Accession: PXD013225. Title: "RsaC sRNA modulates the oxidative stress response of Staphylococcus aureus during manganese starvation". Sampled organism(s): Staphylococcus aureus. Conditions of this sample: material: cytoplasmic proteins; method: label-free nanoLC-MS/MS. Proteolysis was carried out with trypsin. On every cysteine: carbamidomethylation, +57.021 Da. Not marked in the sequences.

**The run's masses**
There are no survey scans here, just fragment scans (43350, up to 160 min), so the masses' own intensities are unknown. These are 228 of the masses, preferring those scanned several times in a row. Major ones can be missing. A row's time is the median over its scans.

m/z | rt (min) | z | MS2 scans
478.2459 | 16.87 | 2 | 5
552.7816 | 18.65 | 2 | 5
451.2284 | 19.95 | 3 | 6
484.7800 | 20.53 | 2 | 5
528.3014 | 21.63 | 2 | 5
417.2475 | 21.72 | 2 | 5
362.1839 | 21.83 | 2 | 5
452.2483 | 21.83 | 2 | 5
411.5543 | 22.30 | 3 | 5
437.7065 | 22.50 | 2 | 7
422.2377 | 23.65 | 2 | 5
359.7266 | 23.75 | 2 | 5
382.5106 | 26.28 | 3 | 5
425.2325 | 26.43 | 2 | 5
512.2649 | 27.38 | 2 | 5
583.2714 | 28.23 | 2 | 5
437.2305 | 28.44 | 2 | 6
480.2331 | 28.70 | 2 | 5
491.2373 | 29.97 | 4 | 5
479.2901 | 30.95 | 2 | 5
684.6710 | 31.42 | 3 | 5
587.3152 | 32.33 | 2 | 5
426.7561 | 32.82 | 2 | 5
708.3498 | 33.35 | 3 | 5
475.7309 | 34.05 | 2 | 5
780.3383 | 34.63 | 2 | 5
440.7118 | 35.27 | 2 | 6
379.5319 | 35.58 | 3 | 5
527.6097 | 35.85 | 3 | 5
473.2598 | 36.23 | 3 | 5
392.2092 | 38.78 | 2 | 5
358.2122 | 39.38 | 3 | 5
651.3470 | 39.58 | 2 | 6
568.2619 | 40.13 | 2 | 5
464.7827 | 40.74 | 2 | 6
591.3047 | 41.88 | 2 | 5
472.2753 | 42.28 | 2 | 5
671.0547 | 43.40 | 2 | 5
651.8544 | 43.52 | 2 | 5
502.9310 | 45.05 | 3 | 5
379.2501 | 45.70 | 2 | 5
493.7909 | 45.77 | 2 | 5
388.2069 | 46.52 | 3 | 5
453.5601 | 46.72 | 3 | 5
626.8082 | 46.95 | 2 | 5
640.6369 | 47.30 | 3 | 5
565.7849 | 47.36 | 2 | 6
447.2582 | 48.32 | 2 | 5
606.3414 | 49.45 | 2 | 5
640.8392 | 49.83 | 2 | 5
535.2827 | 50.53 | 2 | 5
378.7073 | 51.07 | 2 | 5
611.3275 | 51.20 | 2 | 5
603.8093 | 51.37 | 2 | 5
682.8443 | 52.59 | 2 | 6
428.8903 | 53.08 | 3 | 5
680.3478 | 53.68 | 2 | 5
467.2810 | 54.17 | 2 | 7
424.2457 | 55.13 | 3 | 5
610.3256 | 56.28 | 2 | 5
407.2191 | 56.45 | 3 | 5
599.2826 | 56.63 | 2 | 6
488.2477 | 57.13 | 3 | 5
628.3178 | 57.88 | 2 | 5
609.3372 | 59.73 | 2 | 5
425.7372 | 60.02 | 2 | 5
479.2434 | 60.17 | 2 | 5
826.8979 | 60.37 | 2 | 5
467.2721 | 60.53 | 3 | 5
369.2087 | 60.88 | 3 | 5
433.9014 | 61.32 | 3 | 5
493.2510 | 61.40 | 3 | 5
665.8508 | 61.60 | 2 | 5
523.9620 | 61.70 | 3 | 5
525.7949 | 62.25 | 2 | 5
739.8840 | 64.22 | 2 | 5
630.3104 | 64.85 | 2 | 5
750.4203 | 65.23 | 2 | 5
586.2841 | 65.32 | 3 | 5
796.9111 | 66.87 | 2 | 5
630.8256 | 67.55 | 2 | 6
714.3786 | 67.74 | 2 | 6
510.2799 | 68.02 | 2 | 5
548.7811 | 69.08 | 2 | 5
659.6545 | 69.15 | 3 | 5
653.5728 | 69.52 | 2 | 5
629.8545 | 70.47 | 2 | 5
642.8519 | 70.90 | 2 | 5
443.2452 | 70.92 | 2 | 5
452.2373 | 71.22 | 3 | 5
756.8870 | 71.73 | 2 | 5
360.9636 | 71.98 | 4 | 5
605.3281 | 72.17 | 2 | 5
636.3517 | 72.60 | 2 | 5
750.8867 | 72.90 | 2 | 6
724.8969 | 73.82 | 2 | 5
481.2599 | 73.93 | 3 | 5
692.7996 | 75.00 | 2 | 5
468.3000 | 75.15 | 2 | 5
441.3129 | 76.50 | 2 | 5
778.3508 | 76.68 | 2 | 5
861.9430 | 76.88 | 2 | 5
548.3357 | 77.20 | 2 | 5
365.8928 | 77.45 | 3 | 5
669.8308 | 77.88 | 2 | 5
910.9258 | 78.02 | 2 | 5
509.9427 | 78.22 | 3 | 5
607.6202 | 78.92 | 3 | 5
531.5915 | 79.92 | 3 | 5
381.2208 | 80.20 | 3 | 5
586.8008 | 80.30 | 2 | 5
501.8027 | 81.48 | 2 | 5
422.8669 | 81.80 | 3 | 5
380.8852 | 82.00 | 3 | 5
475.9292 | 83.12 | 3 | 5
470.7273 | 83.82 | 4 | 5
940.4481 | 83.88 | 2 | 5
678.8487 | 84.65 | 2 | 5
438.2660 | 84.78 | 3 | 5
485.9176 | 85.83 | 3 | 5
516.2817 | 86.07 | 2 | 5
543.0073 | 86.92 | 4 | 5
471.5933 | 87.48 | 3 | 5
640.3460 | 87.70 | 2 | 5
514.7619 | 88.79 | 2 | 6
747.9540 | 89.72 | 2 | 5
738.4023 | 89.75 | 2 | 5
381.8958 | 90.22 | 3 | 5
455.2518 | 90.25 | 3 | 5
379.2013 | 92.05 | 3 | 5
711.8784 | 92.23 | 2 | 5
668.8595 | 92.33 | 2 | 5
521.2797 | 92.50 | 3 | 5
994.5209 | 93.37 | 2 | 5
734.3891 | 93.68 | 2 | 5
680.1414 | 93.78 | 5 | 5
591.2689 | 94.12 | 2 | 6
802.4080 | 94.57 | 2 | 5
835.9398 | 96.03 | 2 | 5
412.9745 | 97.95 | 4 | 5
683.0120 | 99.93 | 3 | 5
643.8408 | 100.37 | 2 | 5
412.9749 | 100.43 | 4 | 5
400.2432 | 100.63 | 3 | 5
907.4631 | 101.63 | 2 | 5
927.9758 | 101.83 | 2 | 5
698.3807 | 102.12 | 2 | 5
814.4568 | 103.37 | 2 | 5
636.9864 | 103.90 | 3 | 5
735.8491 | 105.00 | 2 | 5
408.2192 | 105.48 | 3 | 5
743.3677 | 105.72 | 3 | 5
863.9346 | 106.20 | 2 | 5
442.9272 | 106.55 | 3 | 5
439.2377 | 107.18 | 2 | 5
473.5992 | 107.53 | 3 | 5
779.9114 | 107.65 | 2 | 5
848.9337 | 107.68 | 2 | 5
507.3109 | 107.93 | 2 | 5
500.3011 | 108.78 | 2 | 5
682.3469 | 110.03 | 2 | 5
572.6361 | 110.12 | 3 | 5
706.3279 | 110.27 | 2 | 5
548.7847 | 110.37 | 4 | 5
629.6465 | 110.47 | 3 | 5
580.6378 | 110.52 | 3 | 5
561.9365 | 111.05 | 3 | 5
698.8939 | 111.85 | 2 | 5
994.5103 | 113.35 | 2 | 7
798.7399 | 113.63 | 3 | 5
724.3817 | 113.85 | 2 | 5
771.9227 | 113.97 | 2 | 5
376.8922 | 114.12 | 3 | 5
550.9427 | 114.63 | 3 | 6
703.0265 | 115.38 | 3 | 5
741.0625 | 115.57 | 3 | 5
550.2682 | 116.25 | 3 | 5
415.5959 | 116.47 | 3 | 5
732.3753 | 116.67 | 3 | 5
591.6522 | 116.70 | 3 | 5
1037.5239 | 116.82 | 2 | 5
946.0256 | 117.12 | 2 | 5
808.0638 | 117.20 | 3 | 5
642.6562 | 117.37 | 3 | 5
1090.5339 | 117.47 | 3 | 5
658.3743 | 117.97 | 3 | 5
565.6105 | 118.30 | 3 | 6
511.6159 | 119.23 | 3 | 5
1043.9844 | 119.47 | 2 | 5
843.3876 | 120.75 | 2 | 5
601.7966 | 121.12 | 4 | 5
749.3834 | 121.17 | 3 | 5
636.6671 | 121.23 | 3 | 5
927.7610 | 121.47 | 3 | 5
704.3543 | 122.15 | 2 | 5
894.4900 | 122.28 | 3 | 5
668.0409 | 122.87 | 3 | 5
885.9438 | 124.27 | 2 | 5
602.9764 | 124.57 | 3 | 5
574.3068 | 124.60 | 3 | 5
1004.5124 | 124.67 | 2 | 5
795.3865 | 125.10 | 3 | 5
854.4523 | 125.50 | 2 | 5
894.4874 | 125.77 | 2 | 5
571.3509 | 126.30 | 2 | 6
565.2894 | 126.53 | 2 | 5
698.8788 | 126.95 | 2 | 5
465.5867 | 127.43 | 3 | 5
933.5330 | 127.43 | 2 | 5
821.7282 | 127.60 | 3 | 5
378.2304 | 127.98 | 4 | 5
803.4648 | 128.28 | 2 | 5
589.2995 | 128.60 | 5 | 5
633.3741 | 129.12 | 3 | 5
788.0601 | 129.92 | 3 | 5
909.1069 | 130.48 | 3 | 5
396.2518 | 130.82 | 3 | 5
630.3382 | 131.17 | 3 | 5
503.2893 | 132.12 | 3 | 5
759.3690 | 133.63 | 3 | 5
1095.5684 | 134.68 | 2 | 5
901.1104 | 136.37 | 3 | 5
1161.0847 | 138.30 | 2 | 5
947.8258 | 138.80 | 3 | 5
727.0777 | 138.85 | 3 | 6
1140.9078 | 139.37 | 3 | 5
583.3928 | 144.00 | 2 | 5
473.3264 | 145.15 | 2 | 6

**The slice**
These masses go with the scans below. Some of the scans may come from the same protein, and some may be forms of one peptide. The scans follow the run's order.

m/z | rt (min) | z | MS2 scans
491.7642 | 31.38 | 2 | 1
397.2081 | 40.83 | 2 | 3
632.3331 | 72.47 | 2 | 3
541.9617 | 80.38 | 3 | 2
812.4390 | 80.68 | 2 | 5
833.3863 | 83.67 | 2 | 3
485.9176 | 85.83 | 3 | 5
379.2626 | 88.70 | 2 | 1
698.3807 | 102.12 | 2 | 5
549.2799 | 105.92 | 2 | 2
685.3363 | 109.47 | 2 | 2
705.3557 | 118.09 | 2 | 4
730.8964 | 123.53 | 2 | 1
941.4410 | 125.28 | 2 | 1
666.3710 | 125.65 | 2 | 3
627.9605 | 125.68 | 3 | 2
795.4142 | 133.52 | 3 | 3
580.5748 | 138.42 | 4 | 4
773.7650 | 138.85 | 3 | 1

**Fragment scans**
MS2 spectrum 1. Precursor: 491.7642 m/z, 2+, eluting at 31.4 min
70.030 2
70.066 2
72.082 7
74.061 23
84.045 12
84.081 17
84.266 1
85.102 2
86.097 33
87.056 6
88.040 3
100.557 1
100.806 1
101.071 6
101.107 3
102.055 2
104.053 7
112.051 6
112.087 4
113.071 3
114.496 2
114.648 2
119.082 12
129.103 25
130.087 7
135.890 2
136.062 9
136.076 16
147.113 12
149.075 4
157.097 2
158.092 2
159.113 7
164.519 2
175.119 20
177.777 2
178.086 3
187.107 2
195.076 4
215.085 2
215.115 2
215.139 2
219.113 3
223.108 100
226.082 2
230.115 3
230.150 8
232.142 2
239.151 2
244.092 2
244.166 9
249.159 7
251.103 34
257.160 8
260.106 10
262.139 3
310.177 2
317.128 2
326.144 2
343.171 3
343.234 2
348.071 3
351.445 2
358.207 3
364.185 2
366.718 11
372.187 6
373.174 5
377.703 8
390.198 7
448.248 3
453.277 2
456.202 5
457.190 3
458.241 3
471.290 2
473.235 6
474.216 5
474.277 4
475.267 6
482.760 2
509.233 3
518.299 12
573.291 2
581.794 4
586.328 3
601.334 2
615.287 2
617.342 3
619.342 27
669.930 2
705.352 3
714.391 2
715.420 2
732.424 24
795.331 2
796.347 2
Ion assignments: a2 (223.108) | b2 (251.103) | Imm-L/I (86.097) | y5 (619.342) | y1-H2O (129.103) | y6 (732.424) | Imm-T (74.061) | Imm-K-NH3 (84.081) | Imm-Y (136.076) | y1 (147.113) | Imm-Q-NH3 (84.045) | y4 (518.299) | y6++ (366.718) | int(KQ) (257.160) | int(TK) (230.150) | y1-NH3 (130.087) | y3 (390.198) | Imm-Q (101.071) | int(TKQD) (473.235) | y3-H2O (372.187) | y3-NH3 (373.174) | y2 (262.139) | Imm-D (88.040) | y7++ (448.248) | y6-NH3++ (358.207) | Imm-K (101.107) | y5-H2O (601.334) | prec-H2O++ (482.760) | int(ITKQ) (471.290) | int(ITK) (343.234) | b3 (364.185) | int(QD) (244.092) | int(IT) (215.139) | y5++ (310.177)
Putative peptide: SYITKQDK
Posterior probability: 99%
Protein: Serine hydroxymethyltransferase (glyA, P66803)

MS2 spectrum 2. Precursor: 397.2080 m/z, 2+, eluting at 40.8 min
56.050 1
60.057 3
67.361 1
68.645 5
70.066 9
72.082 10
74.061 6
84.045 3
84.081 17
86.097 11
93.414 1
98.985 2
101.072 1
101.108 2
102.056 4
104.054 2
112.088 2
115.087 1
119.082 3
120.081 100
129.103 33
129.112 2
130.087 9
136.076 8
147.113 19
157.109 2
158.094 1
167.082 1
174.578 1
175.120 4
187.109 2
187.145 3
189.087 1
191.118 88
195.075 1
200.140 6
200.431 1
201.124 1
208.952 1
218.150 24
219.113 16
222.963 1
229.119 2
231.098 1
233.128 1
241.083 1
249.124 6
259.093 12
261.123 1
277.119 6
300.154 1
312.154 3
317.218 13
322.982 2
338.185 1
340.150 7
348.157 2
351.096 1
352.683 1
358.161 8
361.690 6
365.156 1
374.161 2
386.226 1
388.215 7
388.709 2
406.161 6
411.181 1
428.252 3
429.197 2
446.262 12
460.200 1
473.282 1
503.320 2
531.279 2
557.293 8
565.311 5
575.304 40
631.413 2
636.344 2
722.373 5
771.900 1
Ion assignments: Imm-F (120.081) | a2 (191.118) | y5 (575.304) | y1-H2O (129.103) | y2 (218.150) | y1 (147.113) | Imm-K-NH3 (84.081) | b2 (219.113) | y3 (317.218) | y4 (446.262) | int(EE) (259.093) | Imm-V (72.082) | y1-NH3 (130.087) | y5-H2O (557.293) | int(EEV) (358.161) | int(EEV-H2O) (340.150) | y6++ (361.690) | int(FEE) (406.161) | int(FE) (277.119) | int(FE-CO) (249.124) | y2-H2O (200.140) | y6 (722.373) | Imm-E (102.056) | Imm-E-H2O (84.045) | y4-H2O (428.252) | Imm-K (101.108) | b3 (348.157) | int(EEVA) (429.197) | int(EV) (229.119) | y2-NH3 (201.124) | int(EE-H2O) (241.083) | y6-H2O++ (352.683) | int(EVA) (300.154) | int(EE-CO) (231.098)
Putative peptide: AFEEVAK
Posterior probability: 99%
Protein: Serine hydroxymethyltransferase (glyA, P66803)

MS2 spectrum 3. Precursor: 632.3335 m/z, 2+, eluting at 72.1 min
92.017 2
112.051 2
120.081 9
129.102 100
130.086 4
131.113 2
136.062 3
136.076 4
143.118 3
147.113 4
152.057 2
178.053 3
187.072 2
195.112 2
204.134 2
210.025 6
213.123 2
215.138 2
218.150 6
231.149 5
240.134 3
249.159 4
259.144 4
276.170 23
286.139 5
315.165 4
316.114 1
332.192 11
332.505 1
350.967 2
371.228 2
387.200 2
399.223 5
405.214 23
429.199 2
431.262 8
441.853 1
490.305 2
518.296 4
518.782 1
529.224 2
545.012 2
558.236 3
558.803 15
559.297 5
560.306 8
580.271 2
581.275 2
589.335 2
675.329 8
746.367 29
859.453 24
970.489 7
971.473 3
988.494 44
Ion assignments: y1-H2O (129.102) | y9 (988.494) | y7 (746.367) | y8 (859.453) | b2 (276.170) | b3 (405.214) | y10++ (558.803) | y3 (332.192) | Imm-F (120.081) | y6 (675.329) | y5 (560.306) | y4 (431.262) | y9-H2O (970.489) | y2 (218.150) | b2-NH3 (259.144) | y1 (147.113) | b4 (518.296) | y1-NH3 (130.086) | y3-NH3 (315.165) | y9-NH3 (971.473) | a4 (490.305) | b3-H2O (387.200) | int(EIAD) (429.199) | int(AD) (187.072) | int(KEI) (371.228) | b5 (589.335) | int(ADE) (316.114)
Putative peptide: FKEIADEVNAK
Posterior probability: 99%
Protein: Serine hydroxymethyltransferase (glyA, P66803)

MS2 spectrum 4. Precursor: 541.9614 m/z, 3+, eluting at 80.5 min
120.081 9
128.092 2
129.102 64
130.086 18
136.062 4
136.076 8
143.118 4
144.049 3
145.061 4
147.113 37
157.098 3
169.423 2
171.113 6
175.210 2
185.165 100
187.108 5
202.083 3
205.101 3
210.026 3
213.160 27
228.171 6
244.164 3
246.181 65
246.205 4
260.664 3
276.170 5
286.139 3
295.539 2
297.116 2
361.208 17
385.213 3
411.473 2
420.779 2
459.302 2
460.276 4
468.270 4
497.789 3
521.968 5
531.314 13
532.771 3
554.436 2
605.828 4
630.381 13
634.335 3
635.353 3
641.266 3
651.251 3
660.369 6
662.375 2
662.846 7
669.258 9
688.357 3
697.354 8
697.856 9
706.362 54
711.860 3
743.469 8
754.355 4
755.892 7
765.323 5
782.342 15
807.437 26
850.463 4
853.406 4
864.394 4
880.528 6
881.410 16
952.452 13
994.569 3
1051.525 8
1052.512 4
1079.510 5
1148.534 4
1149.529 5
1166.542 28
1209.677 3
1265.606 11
Ion assignments: a2 (185.165) | y2 (246.181) | y1-H2O (129.102) | y14++ (706.362) | y1 (147.113) | b2 (213.160) | y1-NH3 (130.086) | y3 (361.208) | b9 (881.410) | y5 (531.314) | y6 (630.381) | y14-NH3++ (697.856) | y7 (743.469) | y14-H2O++ (697.354) | y13++ (662.846) | y15++ (755.892) | y2-H2O (228.171) | y8 (880.528) | int(VA) (171.113) | int(VS) (187.108) | int(VA-CO) (143.118) | y11++ (605.828) | int(SG) (145.061) | y4 (460.276) | y9 (994.569) | y12++ (634.335) | int(AVD) (286.139) | y9++ (497.789) | int(SGG) (202.083)
Putative peptide: IVSGGTDNHLVAVDVK
Posterior probability: 99%
Protein: Serine hydroxymethyltransferase (glyA, P66803)

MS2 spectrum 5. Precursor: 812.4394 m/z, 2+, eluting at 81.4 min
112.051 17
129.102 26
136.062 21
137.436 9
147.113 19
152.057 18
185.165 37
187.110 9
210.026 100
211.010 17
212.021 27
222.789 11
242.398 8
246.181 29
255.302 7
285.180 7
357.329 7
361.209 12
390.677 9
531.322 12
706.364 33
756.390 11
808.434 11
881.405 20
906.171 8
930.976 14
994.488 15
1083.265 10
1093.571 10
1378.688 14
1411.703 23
Same neutral mass as scan 4, in a different charge state. Shared peaks include that scan's b9, y1, y2, y3, y5 and y14++.
Ion assignments: a2 (185.165) | y14++ (706.364) | y2 (246.181) | y1-H2O (129.102) | y14 (1411.703) | b9 (881.405) | y1 (147.113) | b10 (994.488) | b14 (1378.688) | y3 (361.209) | y5 (531.322) | b11 (1093.571)
Putative peptide: IVSGGTDNHLVAVDVK
Posterior probability: 90%
Protein: Serine hydroxymethyltransferase (glyA, P66803)

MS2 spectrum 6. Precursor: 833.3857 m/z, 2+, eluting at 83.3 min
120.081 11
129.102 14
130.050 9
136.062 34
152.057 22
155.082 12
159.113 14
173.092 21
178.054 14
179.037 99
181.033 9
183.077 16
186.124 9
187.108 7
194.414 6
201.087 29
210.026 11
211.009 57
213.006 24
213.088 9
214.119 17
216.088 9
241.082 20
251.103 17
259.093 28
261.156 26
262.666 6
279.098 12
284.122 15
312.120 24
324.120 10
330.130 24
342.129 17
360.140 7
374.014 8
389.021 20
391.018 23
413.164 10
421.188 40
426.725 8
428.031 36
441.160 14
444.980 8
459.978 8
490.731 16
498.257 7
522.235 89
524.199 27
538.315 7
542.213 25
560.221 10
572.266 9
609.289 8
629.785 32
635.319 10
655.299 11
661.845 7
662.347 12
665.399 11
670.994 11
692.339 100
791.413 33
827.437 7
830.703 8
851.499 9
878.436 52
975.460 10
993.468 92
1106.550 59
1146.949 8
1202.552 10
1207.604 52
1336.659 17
Ion assignments: y6 (692.339) | y9 (993.468) | y4 (522.235) | y10 (1106.550) | y8 (878.436) | y11 (1207.604) | y3 (421.188) | y7 (791.413) | b2 (201.087) | int(EE) (259.093) | y2 (261.156) | b5-H2O (542.213) | b3 (330.130) | b3-H2O (312.120) | a2 (173.092) | int(EE-H2O) (241.082) | int(EET-H2O) (342.129) | b2-H2O (183.077) | y1-H2O (129.102) | int(SV-CO) (159.113) | b4-H2O (441.160) | b6-H2O (655.299) | y5 (635.319) | y9-H2O (975.460) | b5 (560.221) | int(EET) (360.140) | int(SV) (187.108)
Putative peptide: EAEETLDSVGITCNK
Posterior probability: 99%
Protein: Serine hydroxymethyltransferase (glyA, P66803)

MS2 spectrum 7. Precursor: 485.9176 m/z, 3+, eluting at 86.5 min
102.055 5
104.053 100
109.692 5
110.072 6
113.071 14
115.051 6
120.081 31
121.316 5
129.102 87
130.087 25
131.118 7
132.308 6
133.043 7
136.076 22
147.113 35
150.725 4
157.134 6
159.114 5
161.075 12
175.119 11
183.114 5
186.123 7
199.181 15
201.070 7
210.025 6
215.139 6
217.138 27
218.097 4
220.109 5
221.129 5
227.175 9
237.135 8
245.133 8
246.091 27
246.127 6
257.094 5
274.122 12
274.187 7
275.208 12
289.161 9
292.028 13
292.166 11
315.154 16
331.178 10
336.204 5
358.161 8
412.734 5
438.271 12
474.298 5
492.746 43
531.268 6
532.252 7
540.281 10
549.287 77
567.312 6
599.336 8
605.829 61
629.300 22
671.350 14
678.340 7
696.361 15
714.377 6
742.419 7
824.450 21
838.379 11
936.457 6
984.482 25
Ion assignments: Imm-M (104.053) | y1-H2O (129.102) | y8++ (549.287) | y9++ (605.829) | y7++ (492.746) | y1 (147.113) | b3 (246.091) | int(MI-CO) (217.138) | y1-NH3 (130.087) | y7 (984.482) | Imm-Y (136.076) | y6 (824.450) | int(IL-CO) (199.181) | y5 (696.361) | y10++ (671.350) | int(LC) (274.122) | y2 (275.208) | y3 (438.271) | int(YK) (292.166) | y8-H2O++ (540.281) | int(IL) (227.175) | int(MI) (245.133) | y5-H2O (678.340) | Imm-C(cam) (133.043) | y4 (567.312) | int(LC-CO) (246.127) | b2 (115.051) | y6++ (412.734) | Imm-E (102.055) | a3 (218.097)
Putative peptide: GGMILCKEEYKK
Posterior probability: 99%
Protein: Serine hydroxymethyltransferase (glyA, P66803)

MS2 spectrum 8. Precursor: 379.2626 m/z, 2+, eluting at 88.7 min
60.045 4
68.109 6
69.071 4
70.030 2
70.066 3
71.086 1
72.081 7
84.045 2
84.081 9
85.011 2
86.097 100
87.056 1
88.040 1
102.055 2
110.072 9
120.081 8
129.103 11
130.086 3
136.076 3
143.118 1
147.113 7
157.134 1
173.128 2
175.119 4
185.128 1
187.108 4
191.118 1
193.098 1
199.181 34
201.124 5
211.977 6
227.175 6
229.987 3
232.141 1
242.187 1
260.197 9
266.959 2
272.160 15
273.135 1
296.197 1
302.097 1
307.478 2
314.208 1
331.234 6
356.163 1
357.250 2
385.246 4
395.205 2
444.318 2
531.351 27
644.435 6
Ion assignments: Imm-L/I (86.097) | a2 (199.181) | y5 (531.351) | int(SLA) (272.160) | y1-H2O (129.103) | Imm-K-NH3 (84.081) | y2 (260.197) | y1 (147.113) | y6 (644.435) | b2 (227.175) | y3 (331.234) | int(IS) (201.124) | Imm-S (60.045) | int(ISLA) (385.246) | y1-NH3 (130.086) | y4 (444.318) | int(IS-CO) (173.128) | y2-H2O (242.187) | int(LA) (185.128) | b3 (314.208) | b3-H2O (296.197) | int(LA-CO) (157.134)
Putative peptide: IISLALK
Posterior probability: 98%
Protein: Serine hydroxymethyltransferase (glyA, P66803) (or a close relative)

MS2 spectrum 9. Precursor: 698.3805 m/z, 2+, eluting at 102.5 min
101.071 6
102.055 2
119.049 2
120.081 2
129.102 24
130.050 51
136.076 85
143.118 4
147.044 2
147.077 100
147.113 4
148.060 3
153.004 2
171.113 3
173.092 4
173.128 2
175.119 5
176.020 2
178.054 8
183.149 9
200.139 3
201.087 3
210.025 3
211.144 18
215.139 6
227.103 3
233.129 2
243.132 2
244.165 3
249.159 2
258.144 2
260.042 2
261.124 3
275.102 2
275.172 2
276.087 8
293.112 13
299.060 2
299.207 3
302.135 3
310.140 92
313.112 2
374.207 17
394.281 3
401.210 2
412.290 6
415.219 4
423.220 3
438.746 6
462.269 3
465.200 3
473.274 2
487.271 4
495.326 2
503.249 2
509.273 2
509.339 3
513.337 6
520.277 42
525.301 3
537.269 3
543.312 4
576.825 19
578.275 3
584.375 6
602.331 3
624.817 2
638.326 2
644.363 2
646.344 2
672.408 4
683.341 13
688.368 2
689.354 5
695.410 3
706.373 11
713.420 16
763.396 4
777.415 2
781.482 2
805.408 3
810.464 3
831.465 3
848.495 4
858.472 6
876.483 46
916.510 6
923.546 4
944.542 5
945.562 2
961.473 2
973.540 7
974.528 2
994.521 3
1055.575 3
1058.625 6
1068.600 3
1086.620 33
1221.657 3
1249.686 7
Ion assignments: y1 (147.077) | y2 (310.140) | Imm-Y (136.076) | y1-NH3 (130.050) | b8 (876.483) | y4 (520.277) | b10 (1086.620) | int(PL) (211.144) | int(YPL) (374.207) | b7 (713.420) | y5 (683.341) | y2-NH3 (293.112) | int(PL-CO) (183.149) | b9 (973.540) | b11 (1249.686) | b5 (513.337) | b8-H2O (858.472) | b6 (584.375) | a10 (1058.625) | b4 (412.290) | b8++ (438.746) | int(LT) (215.139) | Imm-Q (101.071) | b9++ (487.271) | int(TA) (173.092) | a2 (143.118) | int(LTAE) (415.219) | b4-H2O (394.281) | b7-H2O (695.410) | int(YPLY) (537.269) | b2 (171.113) | int(AK) (200.139) | int(TAE) (302.135) | b3 (299.207) | b10-H2O (1068.600) | int(TAEY) (465.200) | int(YP) (261.124) | int(AE) (201.087) | y3 (423.220) | y4-NH3 (503.249) | int(YP-CO) (233.129) | Imm-E (102.055) | b5-H2O (495.326)
Putative peptide: VAKLTAEYPLYQ
Posterior probability: 99%
Protein: Serine hydroxymethyltransferase (glyA, P66803)

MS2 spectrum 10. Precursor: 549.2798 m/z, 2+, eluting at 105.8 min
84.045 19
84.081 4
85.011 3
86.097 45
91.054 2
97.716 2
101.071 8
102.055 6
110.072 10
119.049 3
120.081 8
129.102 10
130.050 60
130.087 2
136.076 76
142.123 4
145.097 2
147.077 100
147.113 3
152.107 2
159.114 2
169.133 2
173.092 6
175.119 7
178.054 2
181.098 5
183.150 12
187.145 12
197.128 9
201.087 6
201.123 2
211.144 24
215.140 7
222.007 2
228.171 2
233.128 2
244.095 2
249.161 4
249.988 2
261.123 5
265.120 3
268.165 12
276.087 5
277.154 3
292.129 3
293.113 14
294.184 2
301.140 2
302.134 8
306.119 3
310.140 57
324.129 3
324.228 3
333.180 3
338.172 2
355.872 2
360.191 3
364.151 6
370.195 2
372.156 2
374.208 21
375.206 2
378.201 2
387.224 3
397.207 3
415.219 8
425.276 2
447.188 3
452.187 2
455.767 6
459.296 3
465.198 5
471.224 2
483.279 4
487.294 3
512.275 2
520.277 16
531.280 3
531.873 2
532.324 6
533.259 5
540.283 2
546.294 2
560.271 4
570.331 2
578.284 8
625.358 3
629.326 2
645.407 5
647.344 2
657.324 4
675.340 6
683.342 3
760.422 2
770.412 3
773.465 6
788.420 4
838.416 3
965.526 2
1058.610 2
Compared with scan 9, the neutral mass is about 298.20 Da lighter. Recurring here: that scan's y1, y2, y4 and y5. Shifted by that mass: that scan's b5 to 215.140 (b2 here), b7 to 415.219 (b4 here), b8 to 578.284 (b5 here), b9 to 675.340 (b6 here), b10 to 788.420 (b7 here).
Ion assignments: y1 (147.077) | Imm-Y (136.076) | y1-NH3 (130.050) | y2 (310.140) | Imm-L/I (86.097) | int(PL) (211.144) | int(YPL) (374.208) | Imm-E-H2O (84.045) | y4 (520.277) | y2-NH3 (293.113) | int(PL-CO) (183.150) | a2 (187.145) | b3-H2O (268.165) | b2-H2O (197.128) | int(TAE) (302.134) | b5 (578.284) | b4 (415.219) | Imm-Q (101.071) | b2 (215.140) | int(TA) (173.092) | Imm-E (102.055) | int(AEY) (364.151) | b6 (675.340) | int(AE) (201.087) | int(TAEY) (465.198) | int(YP) (261.123) | b6-H2O (657.324) | b5-H2O (560.271) | b7 (788.420) | int(LY-CO) (249.161) | b4-H2O (397.207) | int(LY) (277.154) | y5 (683.342) | b7-H2O (770.412) | a4 (387.224) | y2-H2O (292.129) | a6 (647.344) | a7 (760.422) | int(YP-CO) (233.128) | int(TA-CO) (145.097)
Putative peptide: LTAEYPLYQ
Posterior probability: 99%
Protein: Serine hydroxymethyltransferase (glyA, P66803)

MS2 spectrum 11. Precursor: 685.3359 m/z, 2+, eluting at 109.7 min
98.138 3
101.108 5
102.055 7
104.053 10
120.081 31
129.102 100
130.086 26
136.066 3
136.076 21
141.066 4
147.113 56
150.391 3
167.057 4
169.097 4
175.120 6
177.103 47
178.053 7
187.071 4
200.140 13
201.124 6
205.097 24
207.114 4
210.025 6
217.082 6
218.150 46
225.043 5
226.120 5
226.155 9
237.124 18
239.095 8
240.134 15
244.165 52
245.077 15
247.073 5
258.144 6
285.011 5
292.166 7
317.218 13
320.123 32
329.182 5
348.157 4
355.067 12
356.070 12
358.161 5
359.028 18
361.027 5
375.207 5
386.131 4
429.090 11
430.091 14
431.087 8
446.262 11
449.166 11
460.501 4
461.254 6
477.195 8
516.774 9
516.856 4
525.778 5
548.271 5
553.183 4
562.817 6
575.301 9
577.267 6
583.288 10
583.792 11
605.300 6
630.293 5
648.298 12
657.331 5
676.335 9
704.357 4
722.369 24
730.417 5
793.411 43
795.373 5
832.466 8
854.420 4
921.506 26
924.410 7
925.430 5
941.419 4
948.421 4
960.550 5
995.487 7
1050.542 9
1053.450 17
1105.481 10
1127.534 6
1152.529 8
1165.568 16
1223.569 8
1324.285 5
Relative to scan 2, the neutral mass is about 576.26 Da heavier. Shared peaks include scan 2's y1, y2, y3, y4, y5 and y6. Moved by the same mass: that scan's b2 to 795.373 (b7 here), b3 to 924.410 (b8 here).
Ion assignments: y1-H2O (129.102) | y1 (147.113) | a2 (177.103) | y2 (218.150) | y7 (793.411) | b3 (320.123) | Imm-F (120.081) | y1-NH3 (130.086) | y8 (921.506) | b2 (205.097) | y6 (722.369) | b9 (1053.450) | y10 (1165.568) | int(DE) (245.077) | int(EK-H2O) (240.134) | y3 (317.218) | y2-H2O (200.140) | b6 (648.298) | y4 (446.262) | y10++ 13C (583.792) | b4 (449.166) | y10++ (583.288) | y5 (575.301) | prec-H2O++ (676.335) | y9-H2O++ (516.774) | y9 (1050.542) | int(AFEE) (477.195) | b11 (1223.569) | b10 (1152.529) | Imm-E (102.055) | b8 (924.410) | int(EK) (258.144) | int(DE-CO) (217.082) | y2-NH3 (201.124) | y8++ (461.254) | b5 (577.267) | b6-H2O (630.293) | Imm-K (101.108) | b7 (795.373) | y9++ (525.778) | int(EKA) (329.182) | int(EEV) (358.161) | y6-H2O (704.357) | int(AFE) (348.157)
Putative peptide: GFDEKAFEEVAK
Posterior probability: 99%
Protein: Serine hydroxymethyltransferase (glyA, P66803)

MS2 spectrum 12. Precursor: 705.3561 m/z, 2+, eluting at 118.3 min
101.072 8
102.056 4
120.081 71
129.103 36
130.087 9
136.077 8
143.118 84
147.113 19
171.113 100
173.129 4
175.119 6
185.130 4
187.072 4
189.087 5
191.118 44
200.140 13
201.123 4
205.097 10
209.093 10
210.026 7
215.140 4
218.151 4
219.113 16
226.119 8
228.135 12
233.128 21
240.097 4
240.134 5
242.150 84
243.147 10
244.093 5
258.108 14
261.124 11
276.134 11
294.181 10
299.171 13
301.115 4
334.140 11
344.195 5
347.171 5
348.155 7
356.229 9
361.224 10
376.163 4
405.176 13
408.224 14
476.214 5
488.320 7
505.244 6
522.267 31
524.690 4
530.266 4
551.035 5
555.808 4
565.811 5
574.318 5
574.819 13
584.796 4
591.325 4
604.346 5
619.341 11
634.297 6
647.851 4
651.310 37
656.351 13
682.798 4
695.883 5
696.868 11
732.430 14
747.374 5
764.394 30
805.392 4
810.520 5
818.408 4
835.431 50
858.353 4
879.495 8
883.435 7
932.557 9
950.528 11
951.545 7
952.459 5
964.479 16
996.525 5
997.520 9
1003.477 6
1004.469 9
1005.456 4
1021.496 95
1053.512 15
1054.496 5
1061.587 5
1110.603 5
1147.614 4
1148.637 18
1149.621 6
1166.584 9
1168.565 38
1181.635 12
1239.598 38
Ion assignments: b2 (171.113) | y9 (1021.496) | a2 (143.118) | b3 (242.150) | Imm-F (120.081) | y7 (835.431) | int(AF-CO) (191.118) | y10 (1168.565) | y11 (1239.598) | y5 (651.310) | y1-H2O (129.103) | y4 (522.267) | y6 (764.394) | y1 (147.113) | int(AF) (219.113) | y8 (964.479) | int(GEA) (258.108) | y3 (408.224) | int(AFGE) (405.176) | int(AFG) (276.134) | int(FGE) (334.140) | y2 (294.181) | int(FG) (205.097) | y1-NH3 (130.087) | y9-NH3 (1004.469) | y9-H2O (1003.477) | y4-NH3 (505.244) | y6-NH3 (747.374) | int(EN) (244.093) | int(GE) (187.072) | Imm-E (102.056) | int(GEA-H2O) (240.097) | int(NNF) (376.163) | y7-NH3 (818.408) | int(AL) (185.130)
Putative peptide: AVAFGEALENNFK
Posterior probability: 99%
Protein: Serine hydroxymethyltransferase (glyA, P66803)

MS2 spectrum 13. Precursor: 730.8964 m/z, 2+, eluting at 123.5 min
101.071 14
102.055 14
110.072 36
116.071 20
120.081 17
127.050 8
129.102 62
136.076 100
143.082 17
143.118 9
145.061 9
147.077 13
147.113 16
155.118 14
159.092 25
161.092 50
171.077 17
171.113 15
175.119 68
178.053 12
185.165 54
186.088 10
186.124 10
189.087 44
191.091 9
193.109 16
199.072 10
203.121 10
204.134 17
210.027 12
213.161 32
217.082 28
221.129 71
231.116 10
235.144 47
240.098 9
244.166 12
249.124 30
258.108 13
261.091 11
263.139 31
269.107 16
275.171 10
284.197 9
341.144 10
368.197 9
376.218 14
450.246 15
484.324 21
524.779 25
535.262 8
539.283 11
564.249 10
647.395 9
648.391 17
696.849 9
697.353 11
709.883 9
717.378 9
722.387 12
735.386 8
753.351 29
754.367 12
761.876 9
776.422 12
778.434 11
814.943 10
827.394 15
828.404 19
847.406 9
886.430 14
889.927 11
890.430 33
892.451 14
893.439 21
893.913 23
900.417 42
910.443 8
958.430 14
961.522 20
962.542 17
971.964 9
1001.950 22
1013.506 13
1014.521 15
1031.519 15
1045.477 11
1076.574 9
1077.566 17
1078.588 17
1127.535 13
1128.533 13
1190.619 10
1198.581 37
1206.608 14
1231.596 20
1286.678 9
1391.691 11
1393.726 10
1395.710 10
Ion assignments: y1 (175.119) | a2 (185.165) | b2 (213.161) | y8++ (524.779) | y10-NH3 (1231.596) | Imm-F (120.081) | y8-NH3 (1031.519) | y3 (450.246) | Imm-E (102.055) | Imm-Q (101.071) | prec-NH3++ (722.387) | b3 (284.197) | y6-NH3 (847.406) | b11 (1286.678) | y5-H2O (717.378) | y5 (735.386)
Putative peptide: VIAEAIEREFQR
Posterior probability: 98%
Protein: Serine hydroxymethyltransferase (glyA, P66803)

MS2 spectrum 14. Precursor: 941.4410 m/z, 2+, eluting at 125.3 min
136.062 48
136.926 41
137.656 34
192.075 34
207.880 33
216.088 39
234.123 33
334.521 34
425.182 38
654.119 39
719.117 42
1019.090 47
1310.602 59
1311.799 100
Ion assignments: y11 (1310.602) | b3 (425.182)
Putative peptide: FYNFVEYGVDKDTER
Posterior probability: 60%
Not ruled out: other 40%
Protein: Serine hydroxymethyltransferase (glyA, P66803), if the peptide is right

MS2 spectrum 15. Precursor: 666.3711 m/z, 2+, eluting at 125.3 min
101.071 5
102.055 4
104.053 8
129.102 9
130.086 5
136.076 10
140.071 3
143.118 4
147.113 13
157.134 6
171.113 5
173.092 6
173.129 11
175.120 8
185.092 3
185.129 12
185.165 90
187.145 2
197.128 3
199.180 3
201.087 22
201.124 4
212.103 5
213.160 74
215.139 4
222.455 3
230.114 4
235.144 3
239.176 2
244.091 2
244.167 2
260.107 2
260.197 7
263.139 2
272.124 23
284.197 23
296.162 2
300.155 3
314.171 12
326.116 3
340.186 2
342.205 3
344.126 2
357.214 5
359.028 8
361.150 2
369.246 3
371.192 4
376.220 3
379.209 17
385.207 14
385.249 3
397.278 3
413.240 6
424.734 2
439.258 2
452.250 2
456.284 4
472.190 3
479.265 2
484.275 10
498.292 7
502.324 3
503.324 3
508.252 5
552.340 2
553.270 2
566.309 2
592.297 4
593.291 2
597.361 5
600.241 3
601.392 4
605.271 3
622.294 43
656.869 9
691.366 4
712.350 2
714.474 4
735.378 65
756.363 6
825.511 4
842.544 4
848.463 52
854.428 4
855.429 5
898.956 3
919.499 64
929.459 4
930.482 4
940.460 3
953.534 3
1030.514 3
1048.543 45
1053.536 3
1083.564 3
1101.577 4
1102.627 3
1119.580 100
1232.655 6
Ion assignments: y10 (1119.580) | a2 (185.165) | b2 (213.160) | y6 (735.378) | y8 (919.499) | y7 (848.463) | y9 (1048.543) | y5 (622.294) | b3 (284.197) | int(AEA) (272.124) | int(AE) (201.087) | y3 (379.209) | int(LAEA) (385.207) | int(LA) (185.129) | int(LAE) (314.171) | b5 (484.275) | y1 (175.120) | int(AE-CO) (173.092) | b4 (413.240) | y11 (1232.655) | int(LA-CO) (157.134) | y4 (508.252) | b6 (597.361) | a5 (456.284) | y10-H2O (1101.577) | Imm-E (102.055) | y5-NH3 (605.271) | b9 (953.534) | y7++ (424.734) | int(LAE-H2O) (296.162) | int(NE) (244.091)
Putative peptide: VLAEALINEGFR
Posterior probability: 99%
Protein: Serine hydroxymethyltransferase (glyA, P66803)

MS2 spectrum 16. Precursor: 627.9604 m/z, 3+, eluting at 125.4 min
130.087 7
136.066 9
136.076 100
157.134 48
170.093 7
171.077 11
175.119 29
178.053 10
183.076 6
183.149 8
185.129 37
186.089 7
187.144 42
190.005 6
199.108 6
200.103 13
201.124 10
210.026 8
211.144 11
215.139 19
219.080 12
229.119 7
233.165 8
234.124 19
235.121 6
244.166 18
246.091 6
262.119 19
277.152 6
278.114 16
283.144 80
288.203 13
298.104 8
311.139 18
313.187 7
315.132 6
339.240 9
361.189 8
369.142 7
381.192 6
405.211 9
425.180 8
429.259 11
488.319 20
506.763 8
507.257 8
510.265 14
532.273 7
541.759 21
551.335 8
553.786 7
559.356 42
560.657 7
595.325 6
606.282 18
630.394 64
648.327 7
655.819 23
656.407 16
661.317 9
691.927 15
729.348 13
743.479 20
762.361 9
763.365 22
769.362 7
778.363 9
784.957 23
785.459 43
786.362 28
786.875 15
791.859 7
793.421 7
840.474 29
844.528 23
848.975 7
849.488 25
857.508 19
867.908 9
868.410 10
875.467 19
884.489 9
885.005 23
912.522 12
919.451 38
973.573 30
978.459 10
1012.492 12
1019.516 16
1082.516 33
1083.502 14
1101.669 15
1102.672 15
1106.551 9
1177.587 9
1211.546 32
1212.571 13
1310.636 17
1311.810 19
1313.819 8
Ion assignments: Imm-Y (136.076) | a2 (283.144) | y8 (919.451) | y9 (1082.516) | y10 (1211.546) | y1 (175.119) | y13++ (786.362) | y11++ (655.819) | y6 (763.365) | y9++ (541.759) | b2 (311.139) | y10++ (606.282) | y11 (1310.636) | y12++ (729.348) | y14++ 13C (868.410) | y3 (405.211) | y14++ (867.908) | b3 (425.180) | int(NFV) (361.189) | y5 (648.327)
Putative peptide: FYNFVEYGVDKDTER
Posterior probability: 99%
Protein: Serine hydroxymethyltransferase (glyA, P66803)
Probable second peptide in the scan: LAQGEAPIKETLAASLIR, 3+, precursor 627.70. Ions: b2 (185.129) | y2 (288.203) | b3 (313.187) | y4 (488.319) | y5 (559.356) | y6 (630.394) | y7 (743.479) | y8 (844.528) | y9 (973.573) | y10 (1101.669) | y12 (1311.810)

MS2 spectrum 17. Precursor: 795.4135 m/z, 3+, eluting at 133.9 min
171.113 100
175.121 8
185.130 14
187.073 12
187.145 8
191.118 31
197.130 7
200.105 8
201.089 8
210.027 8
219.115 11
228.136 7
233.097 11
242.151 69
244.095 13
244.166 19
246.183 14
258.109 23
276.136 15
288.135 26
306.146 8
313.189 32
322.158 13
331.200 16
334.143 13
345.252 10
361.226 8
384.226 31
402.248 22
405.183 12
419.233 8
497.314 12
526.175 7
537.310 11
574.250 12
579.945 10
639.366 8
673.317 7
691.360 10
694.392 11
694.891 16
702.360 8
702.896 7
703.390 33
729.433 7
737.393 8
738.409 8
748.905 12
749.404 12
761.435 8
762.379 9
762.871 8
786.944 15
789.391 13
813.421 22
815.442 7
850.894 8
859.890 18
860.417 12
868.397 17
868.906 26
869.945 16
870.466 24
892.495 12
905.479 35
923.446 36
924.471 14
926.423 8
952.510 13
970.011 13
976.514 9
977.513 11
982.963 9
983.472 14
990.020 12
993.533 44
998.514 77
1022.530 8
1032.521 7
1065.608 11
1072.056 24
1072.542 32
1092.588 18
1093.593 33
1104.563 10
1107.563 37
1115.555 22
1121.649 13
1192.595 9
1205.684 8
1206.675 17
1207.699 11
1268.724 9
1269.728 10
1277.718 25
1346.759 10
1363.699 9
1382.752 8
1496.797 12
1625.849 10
Relative to scan 12, the neutral mass is about 974.52 Da heavier. Shared peaks include scan 12's b2 and b3. Shifted by that mass: scan 12's y1 to 1121.649 (y9 here), y2 to 1268.724 (y10 here), y3 to 1382.752 (y11 here), y4 to 1496.797 (y12 here), y5 to 1625.849 (y13 here).
Ion assignments: b2 (171.113) | y17++ (998.514) | b3 (242.151) | y8 (993.533) | y19++ (1107.563) | y15++ (905.479) | y18++ (1072.056) | int(GEA) (258.109) | y13++ (813.421) | y14++ (869.945) | int(AFG) (276.136) | y2 (246.183) | int(FGE) (334.143) | y16++ (970.011) | y9 (1121.649) | y12++ 13C (749.404) | y12 (1496.797) | y7 (892.495) | y12++ (748.905) | y17-NH3++ (990.020) | y8-NH3 13C (977.513) | y3 (345.252) | y13 (1625.849) | y10 13C (1269.728) | y10 (1268.724) | y8-NH3 (976.514) | y11 (1382.752) | y6 (729.433)
Putative peptide: AVAFGEALENNFKTYQQQVVK
Posterior probability: 99%
Protein: Serine hydroxymethyltransferase (glyA, P66803)

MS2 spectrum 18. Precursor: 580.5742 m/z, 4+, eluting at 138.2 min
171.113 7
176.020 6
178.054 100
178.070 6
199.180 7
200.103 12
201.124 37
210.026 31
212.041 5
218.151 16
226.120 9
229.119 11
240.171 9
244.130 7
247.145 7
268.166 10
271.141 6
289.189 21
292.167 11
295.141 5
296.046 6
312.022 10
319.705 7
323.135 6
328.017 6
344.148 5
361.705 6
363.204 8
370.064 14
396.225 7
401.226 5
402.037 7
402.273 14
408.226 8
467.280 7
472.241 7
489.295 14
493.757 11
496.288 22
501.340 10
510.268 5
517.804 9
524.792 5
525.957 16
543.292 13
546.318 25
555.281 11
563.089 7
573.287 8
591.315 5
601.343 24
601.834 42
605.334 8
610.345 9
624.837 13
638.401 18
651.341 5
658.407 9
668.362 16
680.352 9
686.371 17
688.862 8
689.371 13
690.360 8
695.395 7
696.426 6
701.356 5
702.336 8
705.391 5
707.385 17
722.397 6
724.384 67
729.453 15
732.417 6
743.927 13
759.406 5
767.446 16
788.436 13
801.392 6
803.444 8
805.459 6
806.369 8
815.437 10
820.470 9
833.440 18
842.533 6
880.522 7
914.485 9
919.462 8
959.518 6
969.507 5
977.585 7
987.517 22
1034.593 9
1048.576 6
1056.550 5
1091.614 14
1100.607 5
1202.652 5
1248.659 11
Ion assignments: y12-NH3++ (601.834) | a2 (201.124) | y11++ (546.318) | y12-H2O++ (601.343) | b9 (987.517) | y15+++ (496.288) | y3 (289.189) | y6 (638.401) | b7 (833.440) | b6 (686.371) | y7 (767.446) | b6-H2O (668.362) | y2 (218.151) | y11 (1091.614) | y4 (402.273) | y9++ (489.295) | y15++ (743.927) | b5-H2O (555.281) | b2 (229.119) | b7-H2O (815.437) | y5 (501.340) | int(PGI) (268.166) | y10++ (517.804) | y12++ (610.345) | y10 (1034.593) | b7-H2O++ (408.226) | b5 (573.287) | y6++ (319.705) | int(PGIQ) (396.225) | int(GI) (171.113) | int(DK) (244.130) | y14++ (695.395) | b4 (472.241) | y8 (880.522) | y9 (977.585) | b18++ (959.518) | b9-H2O (969.507) | b3 (344.148) | y12-NH3 (1202.652) | int(PGIQGG) (510.268) | b10 (1100.607)
Putative peptide: DIDKTIFPGIQGGPLEHVIAAK
Posterior probability: 99%
Protein: Serine hydroxymethyltransferase (glyA, P66803)

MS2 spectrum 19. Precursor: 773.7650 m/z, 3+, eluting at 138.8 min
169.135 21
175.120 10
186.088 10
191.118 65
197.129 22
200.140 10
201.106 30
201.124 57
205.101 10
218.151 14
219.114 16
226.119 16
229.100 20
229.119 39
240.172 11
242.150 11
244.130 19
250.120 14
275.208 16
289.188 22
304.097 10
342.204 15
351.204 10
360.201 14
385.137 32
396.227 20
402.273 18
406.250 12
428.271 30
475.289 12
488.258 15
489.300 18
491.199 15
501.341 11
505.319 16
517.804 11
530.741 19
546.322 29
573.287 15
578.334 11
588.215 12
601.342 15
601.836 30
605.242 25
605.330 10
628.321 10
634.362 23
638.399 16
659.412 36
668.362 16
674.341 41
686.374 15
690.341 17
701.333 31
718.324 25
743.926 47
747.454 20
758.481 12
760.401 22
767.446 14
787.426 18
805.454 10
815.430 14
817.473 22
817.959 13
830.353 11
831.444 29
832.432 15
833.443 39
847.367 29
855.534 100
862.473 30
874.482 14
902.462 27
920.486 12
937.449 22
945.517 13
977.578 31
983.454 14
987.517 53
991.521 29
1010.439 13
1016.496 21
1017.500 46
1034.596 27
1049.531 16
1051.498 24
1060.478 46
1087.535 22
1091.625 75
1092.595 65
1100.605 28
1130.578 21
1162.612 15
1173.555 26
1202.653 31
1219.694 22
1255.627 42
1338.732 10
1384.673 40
The same neutral mass as scan 18, in a different charge state. The peaks in common include that scan's y7, y9, y9++, y10, y10++, y11, y11++ and y15++.
Ion assignments: y11 (1091.625) | a2 (201.124) | b9 (987.517) | y15++ (743.926) | b2 (229.119) | b7 (833.443) | y9 (977.578) | y12-NH3 (1202.653) | y12-NH3++ (601.836) | y11++ (546.322) | b10 (1100.605) | y10 (1034.596) | y3 (289.188) | y12 (1219.694) | int(PGIQ) (396.227) | y9++ (489.300) | y4 (402.273) | b6-H2O (668.362) | y6 (638.399) | b16-H2O++ (832.432) | y12-H2O++ (601.342) | b5 (573.287) | b6 (686.374) | y2 (218.151) | b7-H2O (815.430) | y7 (767.446) | y10++ (517.804) | y5 (501.341) | a7 (805.454) | y2-H2O (200.140)
Putative peptide: DIDKTIFPGIQGGPLEHVIAAK
Posterior probability: 99%
Protein: Serine hydroxymethyltransferase (glyA, P66803)
Probable second peptide in the scan: AFPMFDNIEYTEDIEVMKK, 3+, precursor 774.04. Ions: b2 (219.114) | y2 (275.208) | y3 (406.250) | y4 (505.319) | y5 (634.362) | y7 (862.473) | y8 (991.521) | y10 (1255.627) | y11 (1384.673)

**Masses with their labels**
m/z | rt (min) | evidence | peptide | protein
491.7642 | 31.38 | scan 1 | SYITKQDK | glyA
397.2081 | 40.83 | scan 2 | AFEEVAK | glyA
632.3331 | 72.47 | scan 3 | FKEIADEVNAK | glyA
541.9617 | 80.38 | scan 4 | IVSGGTDNHLVAVDVK | glyA
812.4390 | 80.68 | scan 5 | IVSGGTDNHLVAVDVK | glyA
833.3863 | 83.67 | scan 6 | EAEETLDSVGITCNK | glyA
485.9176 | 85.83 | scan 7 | GGMILCKEEYKK | glyA
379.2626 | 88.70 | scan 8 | IISLALK | glyA (or a close relative)
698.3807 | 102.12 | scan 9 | VAKLTAEYPLYQ | glyA
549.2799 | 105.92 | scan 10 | LTAEYPLYQ | glyA
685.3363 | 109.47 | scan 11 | GFDEKAFEEVAK | glyA
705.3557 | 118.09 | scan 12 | AVAFGEALENNFK | glyA
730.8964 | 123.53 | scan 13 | VIAEAIEREFQR | glyA
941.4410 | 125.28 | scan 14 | FYNFVEYGVDKDTER (uncertain) | glyA, if the peptide is right
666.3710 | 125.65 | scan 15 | VLAEALINEGFR | glyA
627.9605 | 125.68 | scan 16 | FYNFVEYGVDKDTER | glyA
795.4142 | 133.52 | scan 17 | AVAFGEALENNFKTYQQQVVK | glyA
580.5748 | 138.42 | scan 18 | DIDKTIFPGIQGGPLEHVIAAK | glyA
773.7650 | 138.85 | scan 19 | DIDKTIFPGIQGGPLEHVIAAK | glyA

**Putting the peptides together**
- Scans 1, 2, 3, 4, 5, 6, 7, 8, 9, 10, 11, 12, 13, 15, 16, 17, 18 and 19: 16 peptides of Serine hydroxymethyltransferase (glyA, P66803). These scans cover residues 2-21, 135-149, 183-193, 233-287, 291-318, 327-341, 368-386 and 401-412 of its 412 residues. 1 of the peptides could also come from a close relative. Scan 14 may belong here too.